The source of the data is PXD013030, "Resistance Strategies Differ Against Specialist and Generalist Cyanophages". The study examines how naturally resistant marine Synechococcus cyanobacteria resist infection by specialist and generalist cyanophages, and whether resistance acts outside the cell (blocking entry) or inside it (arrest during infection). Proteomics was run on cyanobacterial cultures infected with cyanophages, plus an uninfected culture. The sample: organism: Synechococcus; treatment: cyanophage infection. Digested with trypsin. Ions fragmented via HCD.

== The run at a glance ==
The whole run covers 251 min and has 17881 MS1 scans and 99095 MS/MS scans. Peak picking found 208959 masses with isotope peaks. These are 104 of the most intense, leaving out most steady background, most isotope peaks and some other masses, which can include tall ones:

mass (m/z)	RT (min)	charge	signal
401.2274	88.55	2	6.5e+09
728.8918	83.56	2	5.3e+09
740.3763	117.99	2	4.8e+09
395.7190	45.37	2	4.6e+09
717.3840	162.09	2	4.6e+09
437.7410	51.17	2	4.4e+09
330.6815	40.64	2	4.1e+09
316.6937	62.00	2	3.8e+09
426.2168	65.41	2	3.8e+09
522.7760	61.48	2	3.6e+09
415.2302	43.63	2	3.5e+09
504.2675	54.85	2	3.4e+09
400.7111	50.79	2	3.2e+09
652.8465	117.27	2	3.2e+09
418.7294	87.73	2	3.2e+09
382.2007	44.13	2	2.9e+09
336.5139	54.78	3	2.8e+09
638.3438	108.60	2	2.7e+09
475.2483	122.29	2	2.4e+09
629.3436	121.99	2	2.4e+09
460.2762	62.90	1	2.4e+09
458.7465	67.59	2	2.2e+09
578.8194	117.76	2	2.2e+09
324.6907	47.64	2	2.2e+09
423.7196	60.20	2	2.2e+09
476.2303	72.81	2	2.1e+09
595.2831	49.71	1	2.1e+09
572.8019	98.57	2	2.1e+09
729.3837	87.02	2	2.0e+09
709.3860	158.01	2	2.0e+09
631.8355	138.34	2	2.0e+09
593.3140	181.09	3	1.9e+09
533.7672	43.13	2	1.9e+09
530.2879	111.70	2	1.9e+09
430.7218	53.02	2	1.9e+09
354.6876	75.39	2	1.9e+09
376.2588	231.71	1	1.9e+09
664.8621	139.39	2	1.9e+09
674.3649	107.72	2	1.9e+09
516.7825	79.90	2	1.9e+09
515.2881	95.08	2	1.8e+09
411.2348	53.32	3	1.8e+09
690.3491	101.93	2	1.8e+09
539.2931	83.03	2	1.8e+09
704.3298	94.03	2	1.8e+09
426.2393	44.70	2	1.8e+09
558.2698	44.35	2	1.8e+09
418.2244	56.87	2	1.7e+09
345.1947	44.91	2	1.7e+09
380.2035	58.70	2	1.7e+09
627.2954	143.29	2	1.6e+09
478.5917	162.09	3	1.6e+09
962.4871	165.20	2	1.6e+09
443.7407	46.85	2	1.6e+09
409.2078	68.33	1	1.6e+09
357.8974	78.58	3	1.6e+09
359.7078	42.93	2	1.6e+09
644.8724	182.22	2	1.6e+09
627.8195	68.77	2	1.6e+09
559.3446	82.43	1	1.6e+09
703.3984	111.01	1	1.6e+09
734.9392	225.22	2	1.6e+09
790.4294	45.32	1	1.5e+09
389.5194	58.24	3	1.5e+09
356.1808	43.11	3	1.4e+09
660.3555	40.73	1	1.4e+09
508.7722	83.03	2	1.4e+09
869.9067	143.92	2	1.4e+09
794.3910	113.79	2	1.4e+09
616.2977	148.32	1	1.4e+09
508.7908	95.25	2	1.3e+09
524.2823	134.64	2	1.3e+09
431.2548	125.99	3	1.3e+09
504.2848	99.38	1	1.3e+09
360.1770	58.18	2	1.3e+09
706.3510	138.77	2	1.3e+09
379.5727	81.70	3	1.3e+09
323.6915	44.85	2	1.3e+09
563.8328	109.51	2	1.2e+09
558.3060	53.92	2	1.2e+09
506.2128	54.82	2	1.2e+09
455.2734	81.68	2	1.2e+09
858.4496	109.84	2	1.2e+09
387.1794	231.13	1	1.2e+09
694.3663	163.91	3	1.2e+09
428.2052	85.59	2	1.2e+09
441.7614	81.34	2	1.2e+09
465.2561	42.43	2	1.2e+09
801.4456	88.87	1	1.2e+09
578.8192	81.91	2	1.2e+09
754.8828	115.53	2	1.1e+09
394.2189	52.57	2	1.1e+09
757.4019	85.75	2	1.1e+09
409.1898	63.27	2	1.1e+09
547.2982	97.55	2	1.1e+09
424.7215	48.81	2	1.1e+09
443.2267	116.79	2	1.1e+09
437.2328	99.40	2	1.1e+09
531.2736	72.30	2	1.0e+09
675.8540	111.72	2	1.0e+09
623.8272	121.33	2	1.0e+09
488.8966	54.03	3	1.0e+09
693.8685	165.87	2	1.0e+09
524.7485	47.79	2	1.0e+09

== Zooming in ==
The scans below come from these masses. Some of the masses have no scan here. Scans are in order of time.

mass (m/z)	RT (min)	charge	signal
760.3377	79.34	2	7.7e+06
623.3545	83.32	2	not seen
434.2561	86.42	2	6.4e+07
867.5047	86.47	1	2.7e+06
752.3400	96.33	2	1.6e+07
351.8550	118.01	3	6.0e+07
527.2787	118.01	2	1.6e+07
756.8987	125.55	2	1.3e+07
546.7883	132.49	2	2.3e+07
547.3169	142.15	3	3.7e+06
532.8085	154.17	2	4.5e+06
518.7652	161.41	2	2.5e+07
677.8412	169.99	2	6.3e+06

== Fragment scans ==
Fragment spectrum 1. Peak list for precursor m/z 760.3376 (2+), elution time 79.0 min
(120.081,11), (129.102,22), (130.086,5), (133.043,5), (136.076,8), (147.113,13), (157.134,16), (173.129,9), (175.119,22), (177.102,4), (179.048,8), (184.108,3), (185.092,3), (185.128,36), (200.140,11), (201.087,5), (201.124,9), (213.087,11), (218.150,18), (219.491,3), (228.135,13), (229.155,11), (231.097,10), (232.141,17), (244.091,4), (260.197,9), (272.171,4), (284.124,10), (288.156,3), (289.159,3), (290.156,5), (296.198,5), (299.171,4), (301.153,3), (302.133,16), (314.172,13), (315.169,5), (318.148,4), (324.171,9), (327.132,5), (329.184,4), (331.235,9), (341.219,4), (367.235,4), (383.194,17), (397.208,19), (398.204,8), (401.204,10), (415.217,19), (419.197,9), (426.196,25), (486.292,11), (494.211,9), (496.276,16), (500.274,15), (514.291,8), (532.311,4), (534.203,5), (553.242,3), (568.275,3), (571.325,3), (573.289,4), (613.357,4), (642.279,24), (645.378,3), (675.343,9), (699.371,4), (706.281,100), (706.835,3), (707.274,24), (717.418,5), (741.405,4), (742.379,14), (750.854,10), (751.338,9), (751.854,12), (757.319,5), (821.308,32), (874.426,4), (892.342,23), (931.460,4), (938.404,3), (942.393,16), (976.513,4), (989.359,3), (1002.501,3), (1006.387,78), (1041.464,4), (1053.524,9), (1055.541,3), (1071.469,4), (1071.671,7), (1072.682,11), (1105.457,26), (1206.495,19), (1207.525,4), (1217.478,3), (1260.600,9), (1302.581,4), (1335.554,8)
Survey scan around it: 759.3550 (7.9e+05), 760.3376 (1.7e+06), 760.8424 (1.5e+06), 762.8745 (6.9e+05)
Assignments:
- 175.119: y1
- 232.141: y2
- 494.211: y4
- 706.281: y6
- 821.308: y7
- 892.342: y8
- 1006.387: y9
- 1105.457: y10
- 553.242: y10²⁺
- 1206.495: y11
- 1335.554: y12
- 185.128: b2
- 314.172: b3
- 415.217: b4
- 514.291: b5
- 699.371: b7
- 642.279: y6-CH4SO
- 942.393: y9-CH4SO
- 989.359: y9-NH3
- 1041.464: y10-CH4SO
- 397.208: b4-H2O
- 496.276: b5-H2O
- 157.134: a2
- 486.292: a5
- 751.338: precursor-H2O²⁺
- 173.129: internal TV-CO
- 185.092: internal DP-CO
- 201.087: internal AE
- 201.124: internal TV
- 213.087: internal DP
- 231.097: internal ET
- 284.124: internal ADP
- 302.133: internal AET
- 315.169: internal TVN
- 401.204: internal AETV
Proposed sequence: IAETVNADPDM(ox)DGR
Assignment confidence: 0.99

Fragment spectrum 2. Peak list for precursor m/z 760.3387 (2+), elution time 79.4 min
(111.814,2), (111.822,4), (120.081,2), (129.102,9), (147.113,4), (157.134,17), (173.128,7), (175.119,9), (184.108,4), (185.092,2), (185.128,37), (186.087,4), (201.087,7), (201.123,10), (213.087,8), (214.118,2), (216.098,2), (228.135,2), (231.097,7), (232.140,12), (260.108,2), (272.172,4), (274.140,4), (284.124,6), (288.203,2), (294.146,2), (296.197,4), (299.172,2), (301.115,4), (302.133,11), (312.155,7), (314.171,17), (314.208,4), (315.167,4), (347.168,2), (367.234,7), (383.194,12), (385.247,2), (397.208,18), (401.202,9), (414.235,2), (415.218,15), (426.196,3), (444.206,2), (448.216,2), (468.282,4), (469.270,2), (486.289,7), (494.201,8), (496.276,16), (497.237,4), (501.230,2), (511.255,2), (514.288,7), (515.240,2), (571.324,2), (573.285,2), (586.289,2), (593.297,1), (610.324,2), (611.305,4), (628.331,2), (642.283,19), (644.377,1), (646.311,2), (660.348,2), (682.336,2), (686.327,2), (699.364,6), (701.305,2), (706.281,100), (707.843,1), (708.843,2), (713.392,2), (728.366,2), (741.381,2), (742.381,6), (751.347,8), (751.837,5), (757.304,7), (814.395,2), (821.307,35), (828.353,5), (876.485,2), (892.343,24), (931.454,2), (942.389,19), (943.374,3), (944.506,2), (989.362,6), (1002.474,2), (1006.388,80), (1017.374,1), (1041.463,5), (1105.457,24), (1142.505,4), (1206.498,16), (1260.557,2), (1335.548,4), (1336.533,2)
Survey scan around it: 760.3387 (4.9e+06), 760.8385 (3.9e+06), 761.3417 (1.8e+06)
The same precursor as scan 1 and at about the same time. Recurring here: scan 1's y4, y6, y7, y8, y9, y10, y11 and y12.
Assignments:
- 175.119: y1
- 232.140: y2
- 347.168: y3
- 494.201: y4
- 706.281: y6
- 821.307: y7
- 892.343: y8
- 1006.388: y9
- 1105.457: y10
- 1206.498: y11
- 1335.548: y12
- 185.128: b2
- 314.171: b3
- 415.218: b4
- 514.288: b5
- 628.331: b6
- 699.364: b7
- 814.395: b8
- 642.283: y6-CH4SO
- 828.353: y8-CH4SO
- 942.389: y9-CH4SO
- 989.362: y9-NH3
- 1041.463: y10-CH4SO
- 1142.505: y11-CH4SO
- 397.208: b4-H2O
- 496.276: b5-H2O
- 610.324: b6-H2O
- 611.305: b6-NH3
- 682.336: b7-NH3
- 157.134: a2
- 486.289: a5
- 173.128: internal TV-CO
- 185.092: internal DP-CO
- 186.087: internal NA
- 201.087: internal AE
- 201.123: internal TV
- 213.087: internal DP
- 214.118: internal VN
- 231.097: internal ET
- 284.124: internal ADP
- 301.115: internal NAD
- 302.133: internal AET
- 315.167: internal TVN
- 401.202: internal AETV
- 444.206: internal ETVN
Proposed sequence: IAETVNADPDM(ox)DGR
Assignment confidence: 0.99

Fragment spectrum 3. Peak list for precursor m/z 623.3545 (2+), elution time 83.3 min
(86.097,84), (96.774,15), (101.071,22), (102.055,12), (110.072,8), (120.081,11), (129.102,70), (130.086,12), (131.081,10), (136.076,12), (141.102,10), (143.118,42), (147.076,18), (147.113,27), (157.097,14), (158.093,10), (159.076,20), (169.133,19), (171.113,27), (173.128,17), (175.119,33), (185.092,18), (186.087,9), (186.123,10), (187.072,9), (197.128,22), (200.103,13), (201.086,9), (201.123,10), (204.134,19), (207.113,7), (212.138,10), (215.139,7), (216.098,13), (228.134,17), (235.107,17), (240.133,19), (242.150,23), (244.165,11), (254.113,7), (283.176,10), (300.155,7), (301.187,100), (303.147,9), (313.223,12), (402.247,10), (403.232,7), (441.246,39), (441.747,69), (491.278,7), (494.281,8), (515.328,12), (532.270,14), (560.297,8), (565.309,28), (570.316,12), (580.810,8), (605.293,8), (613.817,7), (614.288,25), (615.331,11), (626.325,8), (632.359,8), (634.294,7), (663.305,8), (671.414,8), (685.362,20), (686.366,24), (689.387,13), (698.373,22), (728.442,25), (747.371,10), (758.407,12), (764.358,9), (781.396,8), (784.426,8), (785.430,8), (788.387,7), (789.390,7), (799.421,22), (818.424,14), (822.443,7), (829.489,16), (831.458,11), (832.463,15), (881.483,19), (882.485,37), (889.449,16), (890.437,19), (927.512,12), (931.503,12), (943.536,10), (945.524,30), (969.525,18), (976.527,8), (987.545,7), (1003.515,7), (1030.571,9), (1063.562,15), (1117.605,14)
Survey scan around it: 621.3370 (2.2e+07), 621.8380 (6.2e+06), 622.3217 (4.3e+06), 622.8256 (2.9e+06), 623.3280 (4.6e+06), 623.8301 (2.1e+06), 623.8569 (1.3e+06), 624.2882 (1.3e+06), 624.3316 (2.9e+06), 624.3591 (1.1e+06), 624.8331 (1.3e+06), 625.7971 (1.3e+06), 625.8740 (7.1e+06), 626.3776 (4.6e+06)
Assignments:
- 147.113: y1
- 204.134: y2
- 301.187: y3
- 689.387: y7
- 818.424: y8
- 931.503: y9
- 1030.571: y10
- 1117.605: y11
- 945.524: b9
- 129.102: y1-H2O
- 130.086: y1-NH3
- 186.123: y2-H2O
- 283.176: y3-H2O
- 927.512: b9-H2O
- 86.097: imm L/I
- 102.055: imm E
Proposed sequence: KSVLESSTLPGK
Assignment confidence: 0.99

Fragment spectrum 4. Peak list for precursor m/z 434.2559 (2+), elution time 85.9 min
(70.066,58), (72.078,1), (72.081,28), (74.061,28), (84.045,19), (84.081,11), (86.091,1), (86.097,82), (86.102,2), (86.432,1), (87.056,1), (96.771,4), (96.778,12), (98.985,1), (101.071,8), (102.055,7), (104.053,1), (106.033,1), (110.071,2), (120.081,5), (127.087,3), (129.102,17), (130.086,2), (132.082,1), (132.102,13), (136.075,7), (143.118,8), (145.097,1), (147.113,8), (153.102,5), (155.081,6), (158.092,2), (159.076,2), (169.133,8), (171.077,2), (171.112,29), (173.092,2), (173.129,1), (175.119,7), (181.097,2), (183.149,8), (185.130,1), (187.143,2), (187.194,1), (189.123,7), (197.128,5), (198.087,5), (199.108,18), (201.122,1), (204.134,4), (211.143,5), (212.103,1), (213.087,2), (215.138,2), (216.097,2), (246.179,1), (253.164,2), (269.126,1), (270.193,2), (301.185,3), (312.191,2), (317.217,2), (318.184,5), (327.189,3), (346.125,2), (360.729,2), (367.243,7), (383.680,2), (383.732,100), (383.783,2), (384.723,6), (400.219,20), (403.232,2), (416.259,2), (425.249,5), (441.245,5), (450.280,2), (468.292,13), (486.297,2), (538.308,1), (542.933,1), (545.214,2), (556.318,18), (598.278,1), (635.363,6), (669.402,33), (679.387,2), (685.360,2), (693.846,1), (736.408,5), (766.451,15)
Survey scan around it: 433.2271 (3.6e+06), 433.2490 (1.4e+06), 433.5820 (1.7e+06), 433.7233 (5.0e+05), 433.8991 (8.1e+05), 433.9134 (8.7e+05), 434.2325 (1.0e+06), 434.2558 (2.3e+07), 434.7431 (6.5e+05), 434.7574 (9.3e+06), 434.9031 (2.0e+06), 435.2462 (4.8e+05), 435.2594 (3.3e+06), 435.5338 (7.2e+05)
Assignments:
- 132.102: y1
- 189.123: y2
- 400.219: y5
- 556.318: y6
- 669.402: y7
- 766.451: y8
- 383.732: y8²⁺
- 199.108: b2
- 312.191: b3
- 468.292: b4
- 679.387: b7
- 736.408: b8
- 181.097: b2-H2O
- 450.280: b4-H2O
- 74.061: a1
- 171.112: a2
- 425.249: precursor-H2O²⁺
- 127.087: internal PG-CO
- 155.081: internal PG
- 183.149: internal PL-CO
- 211.143: internal PL
- 212.103: internal PGG
- 269.126: internal PGGG
- 270.193: internal LR
- 367.243: internal PLR
- 70.066: imm P
- 86.097: imm L/I
Proposed sequence: TPLRPGGGI
Assignment confidence: 0.99

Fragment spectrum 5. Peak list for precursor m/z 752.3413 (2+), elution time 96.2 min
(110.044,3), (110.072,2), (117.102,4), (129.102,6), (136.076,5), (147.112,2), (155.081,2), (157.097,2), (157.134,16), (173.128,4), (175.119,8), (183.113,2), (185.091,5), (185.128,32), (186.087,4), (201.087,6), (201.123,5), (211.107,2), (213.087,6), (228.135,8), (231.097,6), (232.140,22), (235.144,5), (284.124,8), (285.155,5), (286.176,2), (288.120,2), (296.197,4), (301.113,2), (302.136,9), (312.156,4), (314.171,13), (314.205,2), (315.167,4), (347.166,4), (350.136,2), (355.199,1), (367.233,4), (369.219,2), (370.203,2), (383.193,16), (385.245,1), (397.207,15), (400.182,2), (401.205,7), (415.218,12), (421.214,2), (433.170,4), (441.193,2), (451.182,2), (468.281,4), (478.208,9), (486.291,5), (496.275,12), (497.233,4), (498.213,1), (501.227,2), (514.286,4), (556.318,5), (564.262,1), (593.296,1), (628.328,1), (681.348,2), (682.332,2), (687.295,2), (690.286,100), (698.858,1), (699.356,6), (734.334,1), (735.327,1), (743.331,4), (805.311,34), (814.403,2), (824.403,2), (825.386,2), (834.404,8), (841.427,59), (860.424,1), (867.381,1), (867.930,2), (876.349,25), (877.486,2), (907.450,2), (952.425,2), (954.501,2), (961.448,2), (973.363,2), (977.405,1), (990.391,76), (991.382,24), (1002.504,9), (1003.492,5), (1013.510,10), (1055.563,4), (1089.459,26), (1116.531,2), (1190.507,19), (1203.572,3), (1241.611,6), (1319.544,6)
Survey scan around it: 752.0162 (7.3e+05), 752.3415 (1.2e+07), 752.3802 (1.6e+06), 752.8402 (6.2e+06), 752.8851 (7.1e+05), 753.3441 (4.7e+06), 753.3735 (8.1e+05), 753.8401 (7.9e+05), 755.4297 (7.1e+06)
Against scan 1, the neutral mass is about 15.99 Da lighter. Shared peaks include that scan's b2, b3, b4, b5, y1 and y2. Shifted by that mass: that scan's y4 to 478.208, y6 to 690.286, y7 to 805.311, y8 to 876.349, y9 to 990.391.
Assignments:
- 175.119: y1
- 232.140: y2
- 347.166: y3
- 478.208: y4
- 690.286: y6
- 805.311: y7
- 876.349: y8
- 990.391: y9
- 1089.459: y10
- 1190.507: y11
- 1319.544: y12
- 185.128: b2
- 314.171: b3
- 415.218: b4
- 514.286: b5
- 628.328: b6
- 973.363: y9-NH3
- 397.207: b4-H2O
- 496.275: b5-H2O
- 681.348: b7-H2O
- 682.332: b7-NH3
- 157.134: a2
- 286.176: a3
- 486.291: a5
- 743.331: precursor-H2O²⁺
- 173.128: internal TV-CO
- 183.113: internal TV-H2O
- 185.091: internal DP-CO
- 186.087: internal NA
- 201.087: internal AE
- 201.123: internal TV
- 213.087: internal DP
- 231.097: internal ET
- 284.124: internal ADP
- 285.155: internal VNA
- 301.113: internal NAD
- 302.136: internal AET
- 315.167: internal TVN
- 400.182: internal VNAD
- 401.205: internal AETV
Proposed sequence: IAETVNADPDMDGR
Assignment confidence: 0.99

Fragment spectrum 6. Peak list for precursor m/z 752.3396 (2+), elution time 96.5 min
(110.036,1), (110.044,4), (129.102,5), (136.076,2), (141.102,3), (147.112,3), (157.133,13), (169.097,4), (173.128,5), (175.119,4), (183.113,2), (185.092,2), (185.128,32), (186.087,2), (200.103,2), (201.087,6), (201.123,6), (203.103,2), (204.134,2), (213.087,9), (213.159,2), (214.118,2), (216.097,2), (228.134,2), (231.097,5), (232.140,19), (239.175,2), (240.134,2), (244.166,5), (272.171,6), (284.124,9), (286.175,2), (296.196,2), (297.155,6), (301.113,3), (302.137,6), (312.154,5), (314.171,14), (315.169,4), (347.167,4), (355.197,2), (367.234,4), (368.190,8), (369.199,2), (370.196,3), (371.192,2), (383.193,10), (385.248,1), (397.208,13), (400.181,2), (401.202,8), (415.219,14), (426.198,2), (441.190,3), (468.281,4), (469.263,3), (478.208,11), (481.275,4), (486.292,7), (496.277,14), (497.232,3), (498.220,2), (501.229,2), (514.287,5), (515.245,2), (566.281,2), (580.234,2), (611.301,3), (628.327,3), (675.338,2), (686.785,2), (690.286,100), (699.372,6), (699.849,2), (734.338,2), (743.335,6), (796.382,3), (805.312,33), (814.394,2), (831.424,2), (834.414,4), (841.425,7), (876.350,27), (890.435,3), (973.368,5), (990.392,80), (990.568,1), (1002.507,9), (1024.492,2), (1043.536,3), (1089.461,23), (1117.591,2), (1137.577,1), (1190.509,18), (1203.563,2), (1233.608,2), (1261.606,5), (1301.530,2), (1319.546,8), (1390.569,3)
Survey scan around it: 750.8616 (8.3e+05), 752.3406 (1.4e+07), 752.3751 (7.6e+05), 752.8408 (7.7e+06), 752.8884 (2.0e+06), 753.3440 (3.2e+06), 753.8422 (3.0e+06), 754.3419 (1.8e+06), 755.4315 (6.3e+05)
Same precursor as scan 5 and at about the same time. Recurring here: scan 5's y4, y6, y7, y8, y9, y10, y11 and y12.
Assignments:
- 175.119: y1
- 232.140: y2
- 347.167: y3
- 478.208: y4
- 690.286: y6
- 805.312: y7
- 876.350: y8
- 990.392: y9
- 1089.461: y10
- 1190.509: y11
- 1319.546: y12
- 185.128: b2
- 314.171: b3
- 415.219: b4
- 514.287: b5
- 628.327: b6
- 699.372: b7
- 814.394: b8
- 973.368: y9-NH3
- 1301.530: y12-H2O
- 397.208: b4-H2O
- 496.277: b5-H2O
- 611.301: b6-NH3
- 796.382: b8-H2O
- 157.133: a2
- 286.175: a3
- 486.292: a5
- 743.335: precursor-H2O²⁺
- 173.128: internal TV-CO
- 183.113: internal TV-H2O
- 185.092: internal DP-CO
- 186.087: internal NA
- 201.087: internal AE
- 201.123: internal TV
- 203.103: internal ET-CO
- 213.087: internal DP
- 214.118: internal VN
- 231.097: internal ET
- 284.124: internal ADP
- 301.113: internal NAD
- 302.137: internal AET
- 400.181: internal VNAD
- 401.202: internal AETV
Proposed sequence: IAETVNADPDMDGR
Assignment confidence: 0.99

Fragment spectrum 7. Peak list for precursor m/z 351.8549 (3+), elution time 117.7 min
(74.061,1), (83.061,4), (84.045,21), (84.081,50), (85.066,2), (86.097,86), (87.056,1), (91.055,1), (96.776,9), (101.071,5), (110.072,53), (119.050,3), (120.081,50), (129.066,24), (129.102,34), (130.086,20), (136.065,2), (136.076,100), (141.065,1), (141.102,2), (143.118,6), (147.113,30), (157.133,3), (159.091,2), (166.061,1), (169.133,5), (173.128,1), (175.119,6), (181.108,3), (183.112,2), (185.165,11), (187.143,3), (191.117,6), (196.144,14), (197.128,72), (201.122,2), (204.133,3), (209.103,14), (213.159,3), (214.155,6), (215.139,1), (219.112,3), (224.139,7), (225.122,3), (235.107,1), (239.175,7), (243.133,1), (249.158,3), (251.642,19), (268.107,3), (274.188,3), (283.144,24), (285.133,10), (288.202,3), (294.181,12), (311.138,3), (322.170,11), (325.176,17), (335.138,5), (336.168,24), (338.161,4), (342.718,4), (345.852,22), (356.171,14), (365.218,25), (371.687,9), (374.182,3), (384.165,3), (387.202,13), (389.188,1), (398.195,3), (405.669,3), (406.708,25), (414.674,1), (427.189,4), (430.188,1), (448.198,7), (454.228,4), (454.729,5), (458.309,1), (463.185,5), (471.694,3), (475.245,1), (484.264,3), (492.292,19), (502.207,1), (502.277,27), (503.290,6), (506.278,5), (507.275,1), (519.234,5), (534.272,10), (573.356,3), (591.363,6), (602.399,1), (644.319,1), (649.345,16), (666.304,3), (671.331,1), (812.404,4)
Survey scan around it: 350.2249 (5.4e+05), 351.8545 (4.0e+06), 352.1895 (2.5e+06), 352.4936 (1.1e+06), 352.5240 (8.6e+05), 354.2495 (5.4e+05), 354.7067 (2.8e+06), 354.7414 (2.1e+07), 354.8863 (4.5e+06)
Assignments:
- 147.113: y1
- 74.061: y1²⁺
- 294.181: y2
- 365.218: y3
- 183.112: y3²⁺
- 502.277: y4
- 251.642: y4²⁺
- 649.345: y5
- 325.176: y5²⁺
- 812.404: y6
- 406.708: y6²⁺
- 454.228: b7²⁺
- 129.102: y1-H2O
- 130.086: y1-NH3
- 484.264: y4-H2O
- 398.195: y6-NH3²⁺
- 224.139: b2-H2O
- 225.122: b2-NH3
- 387.202: b3-H2O
- 534.272: b4-H2O
- 671.331: b5-H2O
- 336.168: b5-H2O²⁺
- 371.687: b6-H2O²⁺
- 101.071: a1
- 214.155: a2
- 345.852: precursor-H2O³⁺
- 181.108: internal HA-CO
- 191.117: internal AF-CO
- 209.103: internal HA
- 219.112: internal AF
- 283.144: internal YF-CO
- 285.133: internal FH
- 311.138: internal YF
- 356.171: internal FHA
- 448.198: internal YFH
- 519.234: internal YFHA
- 84.045: imm Q-NH3
- 84.081: imm K-NH3
- 86.097: imm L/I
- 110.072: imm H
- 120.081: imm F
- 136.076: imm Y
- 454.729: b7²⁺+i
Proposed sequence: QIYFHAFK
Assignment confidence: 0.99

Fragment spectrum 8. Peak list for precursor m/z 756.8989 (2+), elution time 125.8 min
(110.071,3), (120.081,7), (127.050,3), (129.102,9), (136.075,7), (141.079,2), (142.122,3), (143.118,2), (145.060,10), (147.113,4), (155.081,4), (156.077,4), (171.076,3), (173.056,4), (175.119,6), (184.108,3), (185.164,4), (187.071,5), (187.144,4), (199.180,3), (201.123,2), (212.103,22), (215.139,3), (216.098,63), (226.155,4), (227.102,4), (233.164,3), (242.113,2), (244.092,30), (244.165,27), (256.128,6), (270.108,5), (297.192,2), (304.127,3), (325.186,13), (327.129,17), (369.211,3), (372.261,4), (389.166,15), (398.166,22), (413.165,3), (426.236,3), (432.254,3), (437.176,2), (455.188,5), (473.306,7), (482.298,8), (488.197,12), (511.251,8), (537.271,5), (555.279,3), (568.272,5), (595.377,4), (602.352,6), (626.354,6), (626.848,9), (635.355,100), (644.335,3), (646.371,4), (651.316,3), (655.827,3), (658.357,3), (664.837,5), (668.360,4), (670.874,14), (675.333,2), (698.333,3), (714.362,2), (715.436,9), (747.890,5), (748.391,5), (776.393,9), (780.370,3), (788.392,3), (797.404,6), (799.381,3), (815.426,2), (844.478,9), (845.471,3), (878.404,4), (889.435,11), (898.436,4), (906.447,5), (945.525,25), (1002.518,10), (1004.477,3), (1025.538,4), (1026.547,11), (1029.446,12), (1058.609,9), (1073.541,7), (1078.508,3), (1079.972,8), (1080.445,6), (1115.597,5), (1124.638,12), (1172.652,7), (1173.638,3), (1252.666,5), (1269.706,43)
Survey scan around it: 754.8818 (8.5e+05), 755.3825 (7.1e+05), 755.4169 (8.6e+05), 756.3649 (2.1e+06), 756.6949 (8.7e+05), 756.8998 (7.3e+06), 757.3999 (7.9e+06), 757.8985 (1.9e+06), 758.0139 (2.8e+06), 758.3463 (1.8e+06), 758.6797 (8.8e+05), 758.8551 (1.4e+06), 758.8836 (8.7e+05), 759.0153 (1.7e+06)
Assignments: -
Proposed sequence: no confident match

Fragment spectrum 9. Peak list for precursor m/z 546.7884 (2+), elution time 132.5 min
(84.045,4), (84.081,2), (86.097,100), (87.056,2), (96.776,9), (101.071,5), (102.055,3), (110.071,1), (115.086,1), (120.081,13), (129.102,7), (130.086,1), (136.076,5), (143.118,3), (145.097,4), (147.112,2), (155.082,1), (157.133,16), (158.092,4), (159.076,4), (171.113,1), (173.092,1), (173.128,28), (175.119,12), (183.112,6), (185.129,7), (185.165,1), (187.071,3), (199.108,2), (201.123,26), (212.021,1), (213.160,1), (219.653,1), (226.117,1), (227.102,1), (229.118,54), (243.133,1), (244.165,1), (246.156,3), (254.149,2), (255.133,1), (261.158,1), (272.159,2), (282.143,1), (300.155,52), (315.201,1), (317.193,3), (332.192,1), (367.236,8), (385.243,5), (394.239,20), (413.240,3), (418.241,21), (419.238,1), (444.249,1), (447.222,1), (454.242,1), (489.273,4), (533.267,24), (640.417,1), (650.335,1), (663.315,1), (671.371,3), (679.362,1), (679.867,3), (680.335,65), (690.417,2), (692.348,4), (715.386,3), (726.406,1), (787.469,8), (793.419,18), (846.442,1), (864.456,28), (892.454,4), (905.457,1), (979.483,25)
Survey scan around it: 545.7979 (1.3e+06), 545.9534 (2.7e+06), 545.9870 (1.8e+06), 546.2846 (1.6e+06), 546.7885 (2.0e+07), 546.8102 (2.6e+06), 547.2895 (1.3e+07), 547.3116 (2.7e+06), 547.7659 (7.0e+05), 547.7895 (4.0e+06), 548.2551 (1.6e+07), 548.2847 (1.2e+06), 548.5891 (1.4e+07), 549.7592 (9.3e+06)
Assignments:
- 175.119: y1
- 246.156: y2
- 317.193: y3
- 418.241: y4
- 533.267: y5
- 680.335: y6
- 793.419: y7
- 864.456: y8
- 979.483: y9
- 229.118: b2
- 300.155: b3
- 413.240: b4
- 158.092: y1-NH3
- 663.315: y6-NH3
- 846.442: y8-H2O
- 282.143: b3-H2O
- 201.123: a2
- 272.159: a3
- 385.243: a4
- 145.097: internal TA-CO
- 155.082: internal TA-H2O
- 157.133: internal AL-CO
- 159.076: internal DA-CO
- 173.092: internal TA
- 185.129: internal AL
- 187.071: internal DA
- 261.158: internal LF
- 447.222: internal DALF
- 86.097: imm L/I
- 120.081: imm F
Proposed sequence: IDALFDTAAR
Assignment confidence: 0.99

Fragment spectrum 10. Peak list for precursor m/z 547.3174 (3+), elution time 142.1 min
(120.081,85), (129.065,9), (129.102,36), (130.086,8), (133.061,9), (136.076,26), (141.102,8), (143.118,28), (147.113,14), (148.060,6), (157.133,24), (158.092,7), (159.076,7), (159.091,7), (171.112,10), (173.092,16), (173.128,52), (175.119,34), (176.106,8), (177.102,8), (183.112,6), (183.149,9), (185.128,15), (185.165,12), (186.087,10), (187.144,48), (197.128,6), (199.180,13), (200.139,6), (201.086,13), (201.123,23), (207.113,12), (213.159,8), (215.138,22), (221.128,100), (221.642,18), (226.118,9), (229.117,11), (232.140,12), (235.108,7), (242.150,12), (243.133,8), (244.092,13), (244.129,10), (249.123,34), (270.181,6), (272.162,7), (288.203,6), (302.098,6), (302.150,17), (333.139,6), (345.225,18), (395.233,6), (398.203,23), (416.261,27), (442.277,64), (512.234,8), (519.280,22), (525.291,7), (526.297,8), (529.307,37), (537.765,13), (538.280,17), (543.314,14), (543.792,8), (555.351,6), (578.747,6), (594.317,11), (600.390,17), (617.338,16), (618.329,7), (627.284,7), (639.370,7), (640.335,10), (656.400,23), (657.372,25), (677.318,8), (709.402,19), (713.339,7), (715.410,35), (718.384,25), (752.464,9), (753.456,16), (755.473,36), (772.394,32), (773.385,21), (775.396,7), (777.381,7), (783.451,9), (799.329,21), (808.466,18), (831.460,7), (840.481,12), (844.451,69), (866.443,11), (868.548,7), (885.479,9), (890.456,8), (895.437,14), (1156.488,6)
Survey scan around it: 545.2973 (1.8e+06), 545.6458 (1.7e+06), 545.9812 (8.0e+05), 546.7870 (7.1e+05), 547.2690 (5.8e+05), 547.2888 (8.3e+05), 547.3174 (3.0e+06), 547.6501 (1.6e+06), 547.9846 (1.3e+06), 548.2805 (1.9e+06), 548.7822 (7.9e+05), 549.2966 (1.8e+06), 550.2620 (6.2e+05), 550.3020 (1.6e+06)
Assignments:
- 175.119: y1
- 232.140: y2
- 345.225: y3
- 442.277: y4
- 221.642: y4²⁺
- 529.307: y5
- 657.372: y6
- 772.394: y7
- 885.479: y8
- 201.123: b2
- 543.314: b5
- 272.162: b5²⁺
- 656.400: b6
- 755.473: b7
- 868.548: b8
- 158.092: y1-NH3
- 640.335: y6-NH3
- 183.112: b2-H2O
- 639.370: b6-NH3
- 173.128: a2
Proposed sequence: SIDKVIVIDQSPIGR
Assignment confidence: 0.99

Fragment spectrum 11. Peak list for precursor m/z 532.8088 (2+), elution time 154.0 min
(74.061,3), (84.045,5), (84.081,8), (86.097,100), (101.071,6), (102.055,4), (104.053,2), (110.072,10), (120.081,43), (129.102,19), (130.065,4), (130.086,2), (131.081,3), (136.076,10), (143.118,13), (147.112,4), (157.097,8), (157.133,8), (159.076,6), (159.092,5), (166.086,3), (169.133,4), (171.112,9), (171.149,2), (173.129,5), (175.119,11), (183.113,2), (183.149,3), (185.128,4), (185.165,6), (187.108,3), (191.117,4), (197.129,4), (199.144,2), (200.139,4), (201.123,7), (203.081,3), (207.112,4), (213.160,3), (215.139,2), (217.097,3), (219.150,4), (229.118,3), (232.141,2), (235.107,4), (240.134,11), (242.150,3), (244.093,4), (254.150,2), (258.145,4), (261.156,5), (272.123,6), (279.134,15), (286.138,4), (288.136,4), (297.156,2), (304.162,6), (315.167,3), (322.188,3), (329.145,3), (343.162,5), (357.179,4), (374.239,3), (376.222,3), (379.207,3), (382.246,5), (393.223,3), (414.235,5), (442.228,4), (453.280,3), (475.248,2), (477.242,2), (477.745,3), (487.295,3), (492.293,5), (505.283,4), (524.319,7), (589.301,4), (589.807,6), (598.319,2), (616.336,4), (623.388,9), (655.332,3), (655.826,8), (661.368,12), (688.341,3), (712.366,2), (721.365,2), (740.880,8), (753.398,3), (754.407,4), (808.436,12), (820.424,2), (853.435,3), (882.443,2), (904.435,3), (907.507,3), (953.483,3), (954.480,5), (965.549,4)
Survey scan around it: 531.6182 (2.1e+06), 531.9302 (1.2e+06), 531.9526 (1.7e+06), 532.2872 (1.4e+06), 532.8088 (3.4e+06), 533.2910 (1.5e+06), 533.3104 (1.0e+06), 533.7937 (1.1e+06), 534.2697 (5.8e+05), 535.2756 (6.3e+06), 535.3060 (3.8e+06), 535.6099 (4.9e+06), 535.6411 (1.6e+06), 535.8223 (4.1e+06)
Assignments:
- 382.246: y3
- 453.280: y4
- 524.319: y5
- 623.388: y6
- 965.549: y10
- 157.097: b2
- 272.123: b3
- 329.145: b4
- 442.228: b5
- 820.424: b9
- 129.102: a2
- 414.235: a5
- 242.150: internal VAA
- 286.138: internal DGL
- 322.188: internal AHI
- 343.162: internal GDGL
- 379.207: internal VAAH
- 393.223: internal AAHI
- 86.097: imm L/I
- 110.072: imm H
Proposed sequence: VGDGLVAAHII
Assignment confidence: 0.98

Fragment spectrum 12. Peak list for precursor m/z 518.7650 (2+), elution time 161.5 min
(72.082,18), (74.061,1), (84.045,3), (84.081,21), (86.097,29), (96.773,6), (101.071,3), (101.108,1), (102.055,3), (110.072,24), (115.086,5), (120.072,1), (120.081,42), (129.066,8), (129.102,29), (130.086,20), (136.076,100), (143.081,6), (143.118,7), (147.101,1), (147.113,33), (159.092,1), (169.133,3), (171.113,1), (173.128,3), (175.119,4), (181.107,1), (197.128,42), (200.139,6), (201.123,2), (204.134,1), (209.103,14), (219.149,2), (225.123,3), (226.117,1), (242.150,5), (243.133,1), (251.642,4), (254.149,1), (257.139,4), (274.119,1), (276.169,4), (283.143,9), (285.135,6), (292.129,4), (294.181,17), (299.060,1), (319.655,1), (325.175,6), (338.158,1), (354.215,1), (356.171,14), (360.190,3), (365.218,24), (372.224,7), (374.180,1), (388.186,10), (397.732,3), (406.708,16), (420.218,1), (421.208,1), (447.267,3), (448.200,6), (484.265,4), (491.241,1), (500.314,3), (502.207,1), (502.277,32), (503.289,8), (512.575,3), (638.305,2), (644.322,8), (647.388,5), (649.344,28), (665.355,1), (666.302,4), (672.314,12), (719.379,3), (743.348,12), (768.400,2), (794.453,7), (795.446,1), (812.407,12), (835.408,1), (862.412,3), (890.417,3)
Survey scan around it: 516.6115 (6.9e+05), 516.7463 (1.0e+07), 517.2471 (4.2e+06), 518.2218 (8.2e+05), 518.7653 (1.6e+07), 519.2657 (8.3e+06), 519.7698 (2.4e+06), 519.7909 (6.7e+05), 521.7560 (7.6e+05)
Relative to scan 7, the neutral mass is about 17.03 Da lighter. The peaks in common include that scan's y2, y3, y4, y4²⁺, y5, y5²⁺, y6 and y6²⁺.
Assignments:
- 147.113: y1
- 294.181: y2
- 365.218: y3
- 502.277: y4
- 251.642: y4²⁺
- 649.344: y5
- 325.175: y5²⁺
- 812.407: y6
- 406.708: y6²⁺
- 225.123: b2
- 388.186: b3
- 672.314: b5
- 743.348: b6
- 890.417: b7
- 129.102: y1-H2O
- 130.086: y1-NH3
- 276.169: y2-H2O
- 484.265: y4-H2O
- 84.045: a1
- 197.128: a2
- 360.190: a3
- 644.322: a5
- 181.107: internal HA-CO
- 209.103: internal HA
- 257.139: internal FH-CO
- 285.135: internal FH
- 356.171: internal FHA
- 448.200: internal YFH
- 84.081: imm K-NH3
- 86.097: imm L/I
- 101.071: imm Q
- 101.108: imm K
- 110.072: imm H
- 120.081: imm F
- 136.076: imm Y
Proposed sequence: (pyro)-QIYFHAFK
Assignment confidence: 0.99

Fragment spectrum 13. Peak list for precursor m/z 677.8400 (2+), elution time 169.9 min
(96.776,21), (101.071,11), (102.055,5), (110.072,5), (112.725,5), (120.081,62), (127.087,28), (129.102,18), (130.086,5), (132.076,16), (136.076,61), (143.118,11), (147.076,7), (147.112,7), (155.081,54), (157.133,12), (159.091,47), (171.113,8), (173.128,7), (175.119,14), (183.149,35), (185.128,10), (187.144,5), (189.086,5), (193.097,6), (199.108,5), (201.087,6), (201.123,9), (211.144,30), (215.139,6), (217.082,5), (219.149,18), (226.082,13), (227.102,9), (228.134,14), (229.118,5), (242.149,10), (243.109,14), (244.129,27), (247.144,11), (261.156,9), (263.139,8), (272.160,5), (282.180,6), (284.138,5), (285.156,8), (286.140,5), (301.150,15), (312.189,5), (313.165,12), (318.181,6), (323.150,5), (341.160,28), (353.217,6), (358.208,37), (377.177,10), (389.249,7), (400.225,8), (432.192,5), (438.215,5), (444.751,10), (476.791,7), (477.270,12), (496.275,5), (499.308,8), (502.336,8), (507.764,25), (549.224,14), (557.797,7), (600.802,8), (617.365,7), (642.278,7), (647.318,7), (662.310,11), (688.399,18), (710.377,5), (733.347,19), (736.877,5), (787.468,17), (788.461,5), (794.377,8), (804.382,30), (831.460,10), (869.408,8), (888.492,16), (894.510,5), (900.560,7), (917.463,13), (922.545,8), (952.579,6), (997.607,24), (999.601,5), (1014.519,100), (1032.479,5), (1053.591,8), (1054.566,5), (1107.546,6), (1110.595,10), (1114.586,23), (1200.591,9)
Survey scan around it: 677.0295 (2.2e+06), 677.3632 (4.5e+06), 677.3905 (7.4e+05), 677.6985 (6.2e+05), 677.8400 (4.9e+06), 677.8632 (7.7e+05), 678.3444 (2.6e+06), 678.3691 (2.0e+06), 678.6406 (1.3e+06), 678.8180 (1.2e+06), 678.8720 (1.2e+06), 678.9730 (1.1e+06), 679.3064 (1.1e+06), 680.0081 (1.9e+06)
Assignments:
- 175.119: y1
- 377.177: y3
- 549.224: y5
- 662.310: y6
- 733.347: y7
- 804.382: y8
- 917.463: y9
- 1014.519: y10
- 507.764: y10²⁺
- 1200.591: y11
- 600.802: y11²⁺
- 155.081: b2
- 341.160: b3
- 438.215: b4
- 323.150: b3-H2O
- 127.087: a2
- 313.165: a3
- 242.149: internal ALG
- 282.180: internal PIA
- 286.140: internal LGD
- 353.217: internal PIAA
- 159.091: imm W
Proposed sequence: GPWPIAALGDSDR
Assignment confidence: 0.99

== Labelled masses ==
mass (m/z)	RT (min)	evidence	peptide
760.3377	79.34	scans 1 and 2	IAETVNADPDM(ox)DGR
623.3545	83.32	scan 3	KSVLESSTLPGK
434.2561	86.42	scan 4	TPLRPGGGI
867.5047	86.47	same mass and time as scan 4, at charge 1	TPLRPGGGI
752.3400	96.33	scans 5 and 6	IAETVNADPDMDGR
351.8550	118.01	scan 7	QIYFHAFK
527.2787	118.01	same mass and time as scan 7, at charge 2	QIYFHAFK
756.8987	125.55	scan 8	unlabelled
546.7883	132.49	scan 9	IDALFDTAAR
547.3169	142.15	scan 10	SIDKVIVIDQSPIGR
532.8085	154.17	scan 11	VGDGLVAAHII
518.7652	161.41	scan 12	(pyro)-QIYFHAFK
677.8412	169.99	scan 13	GPWPIAALGDSDR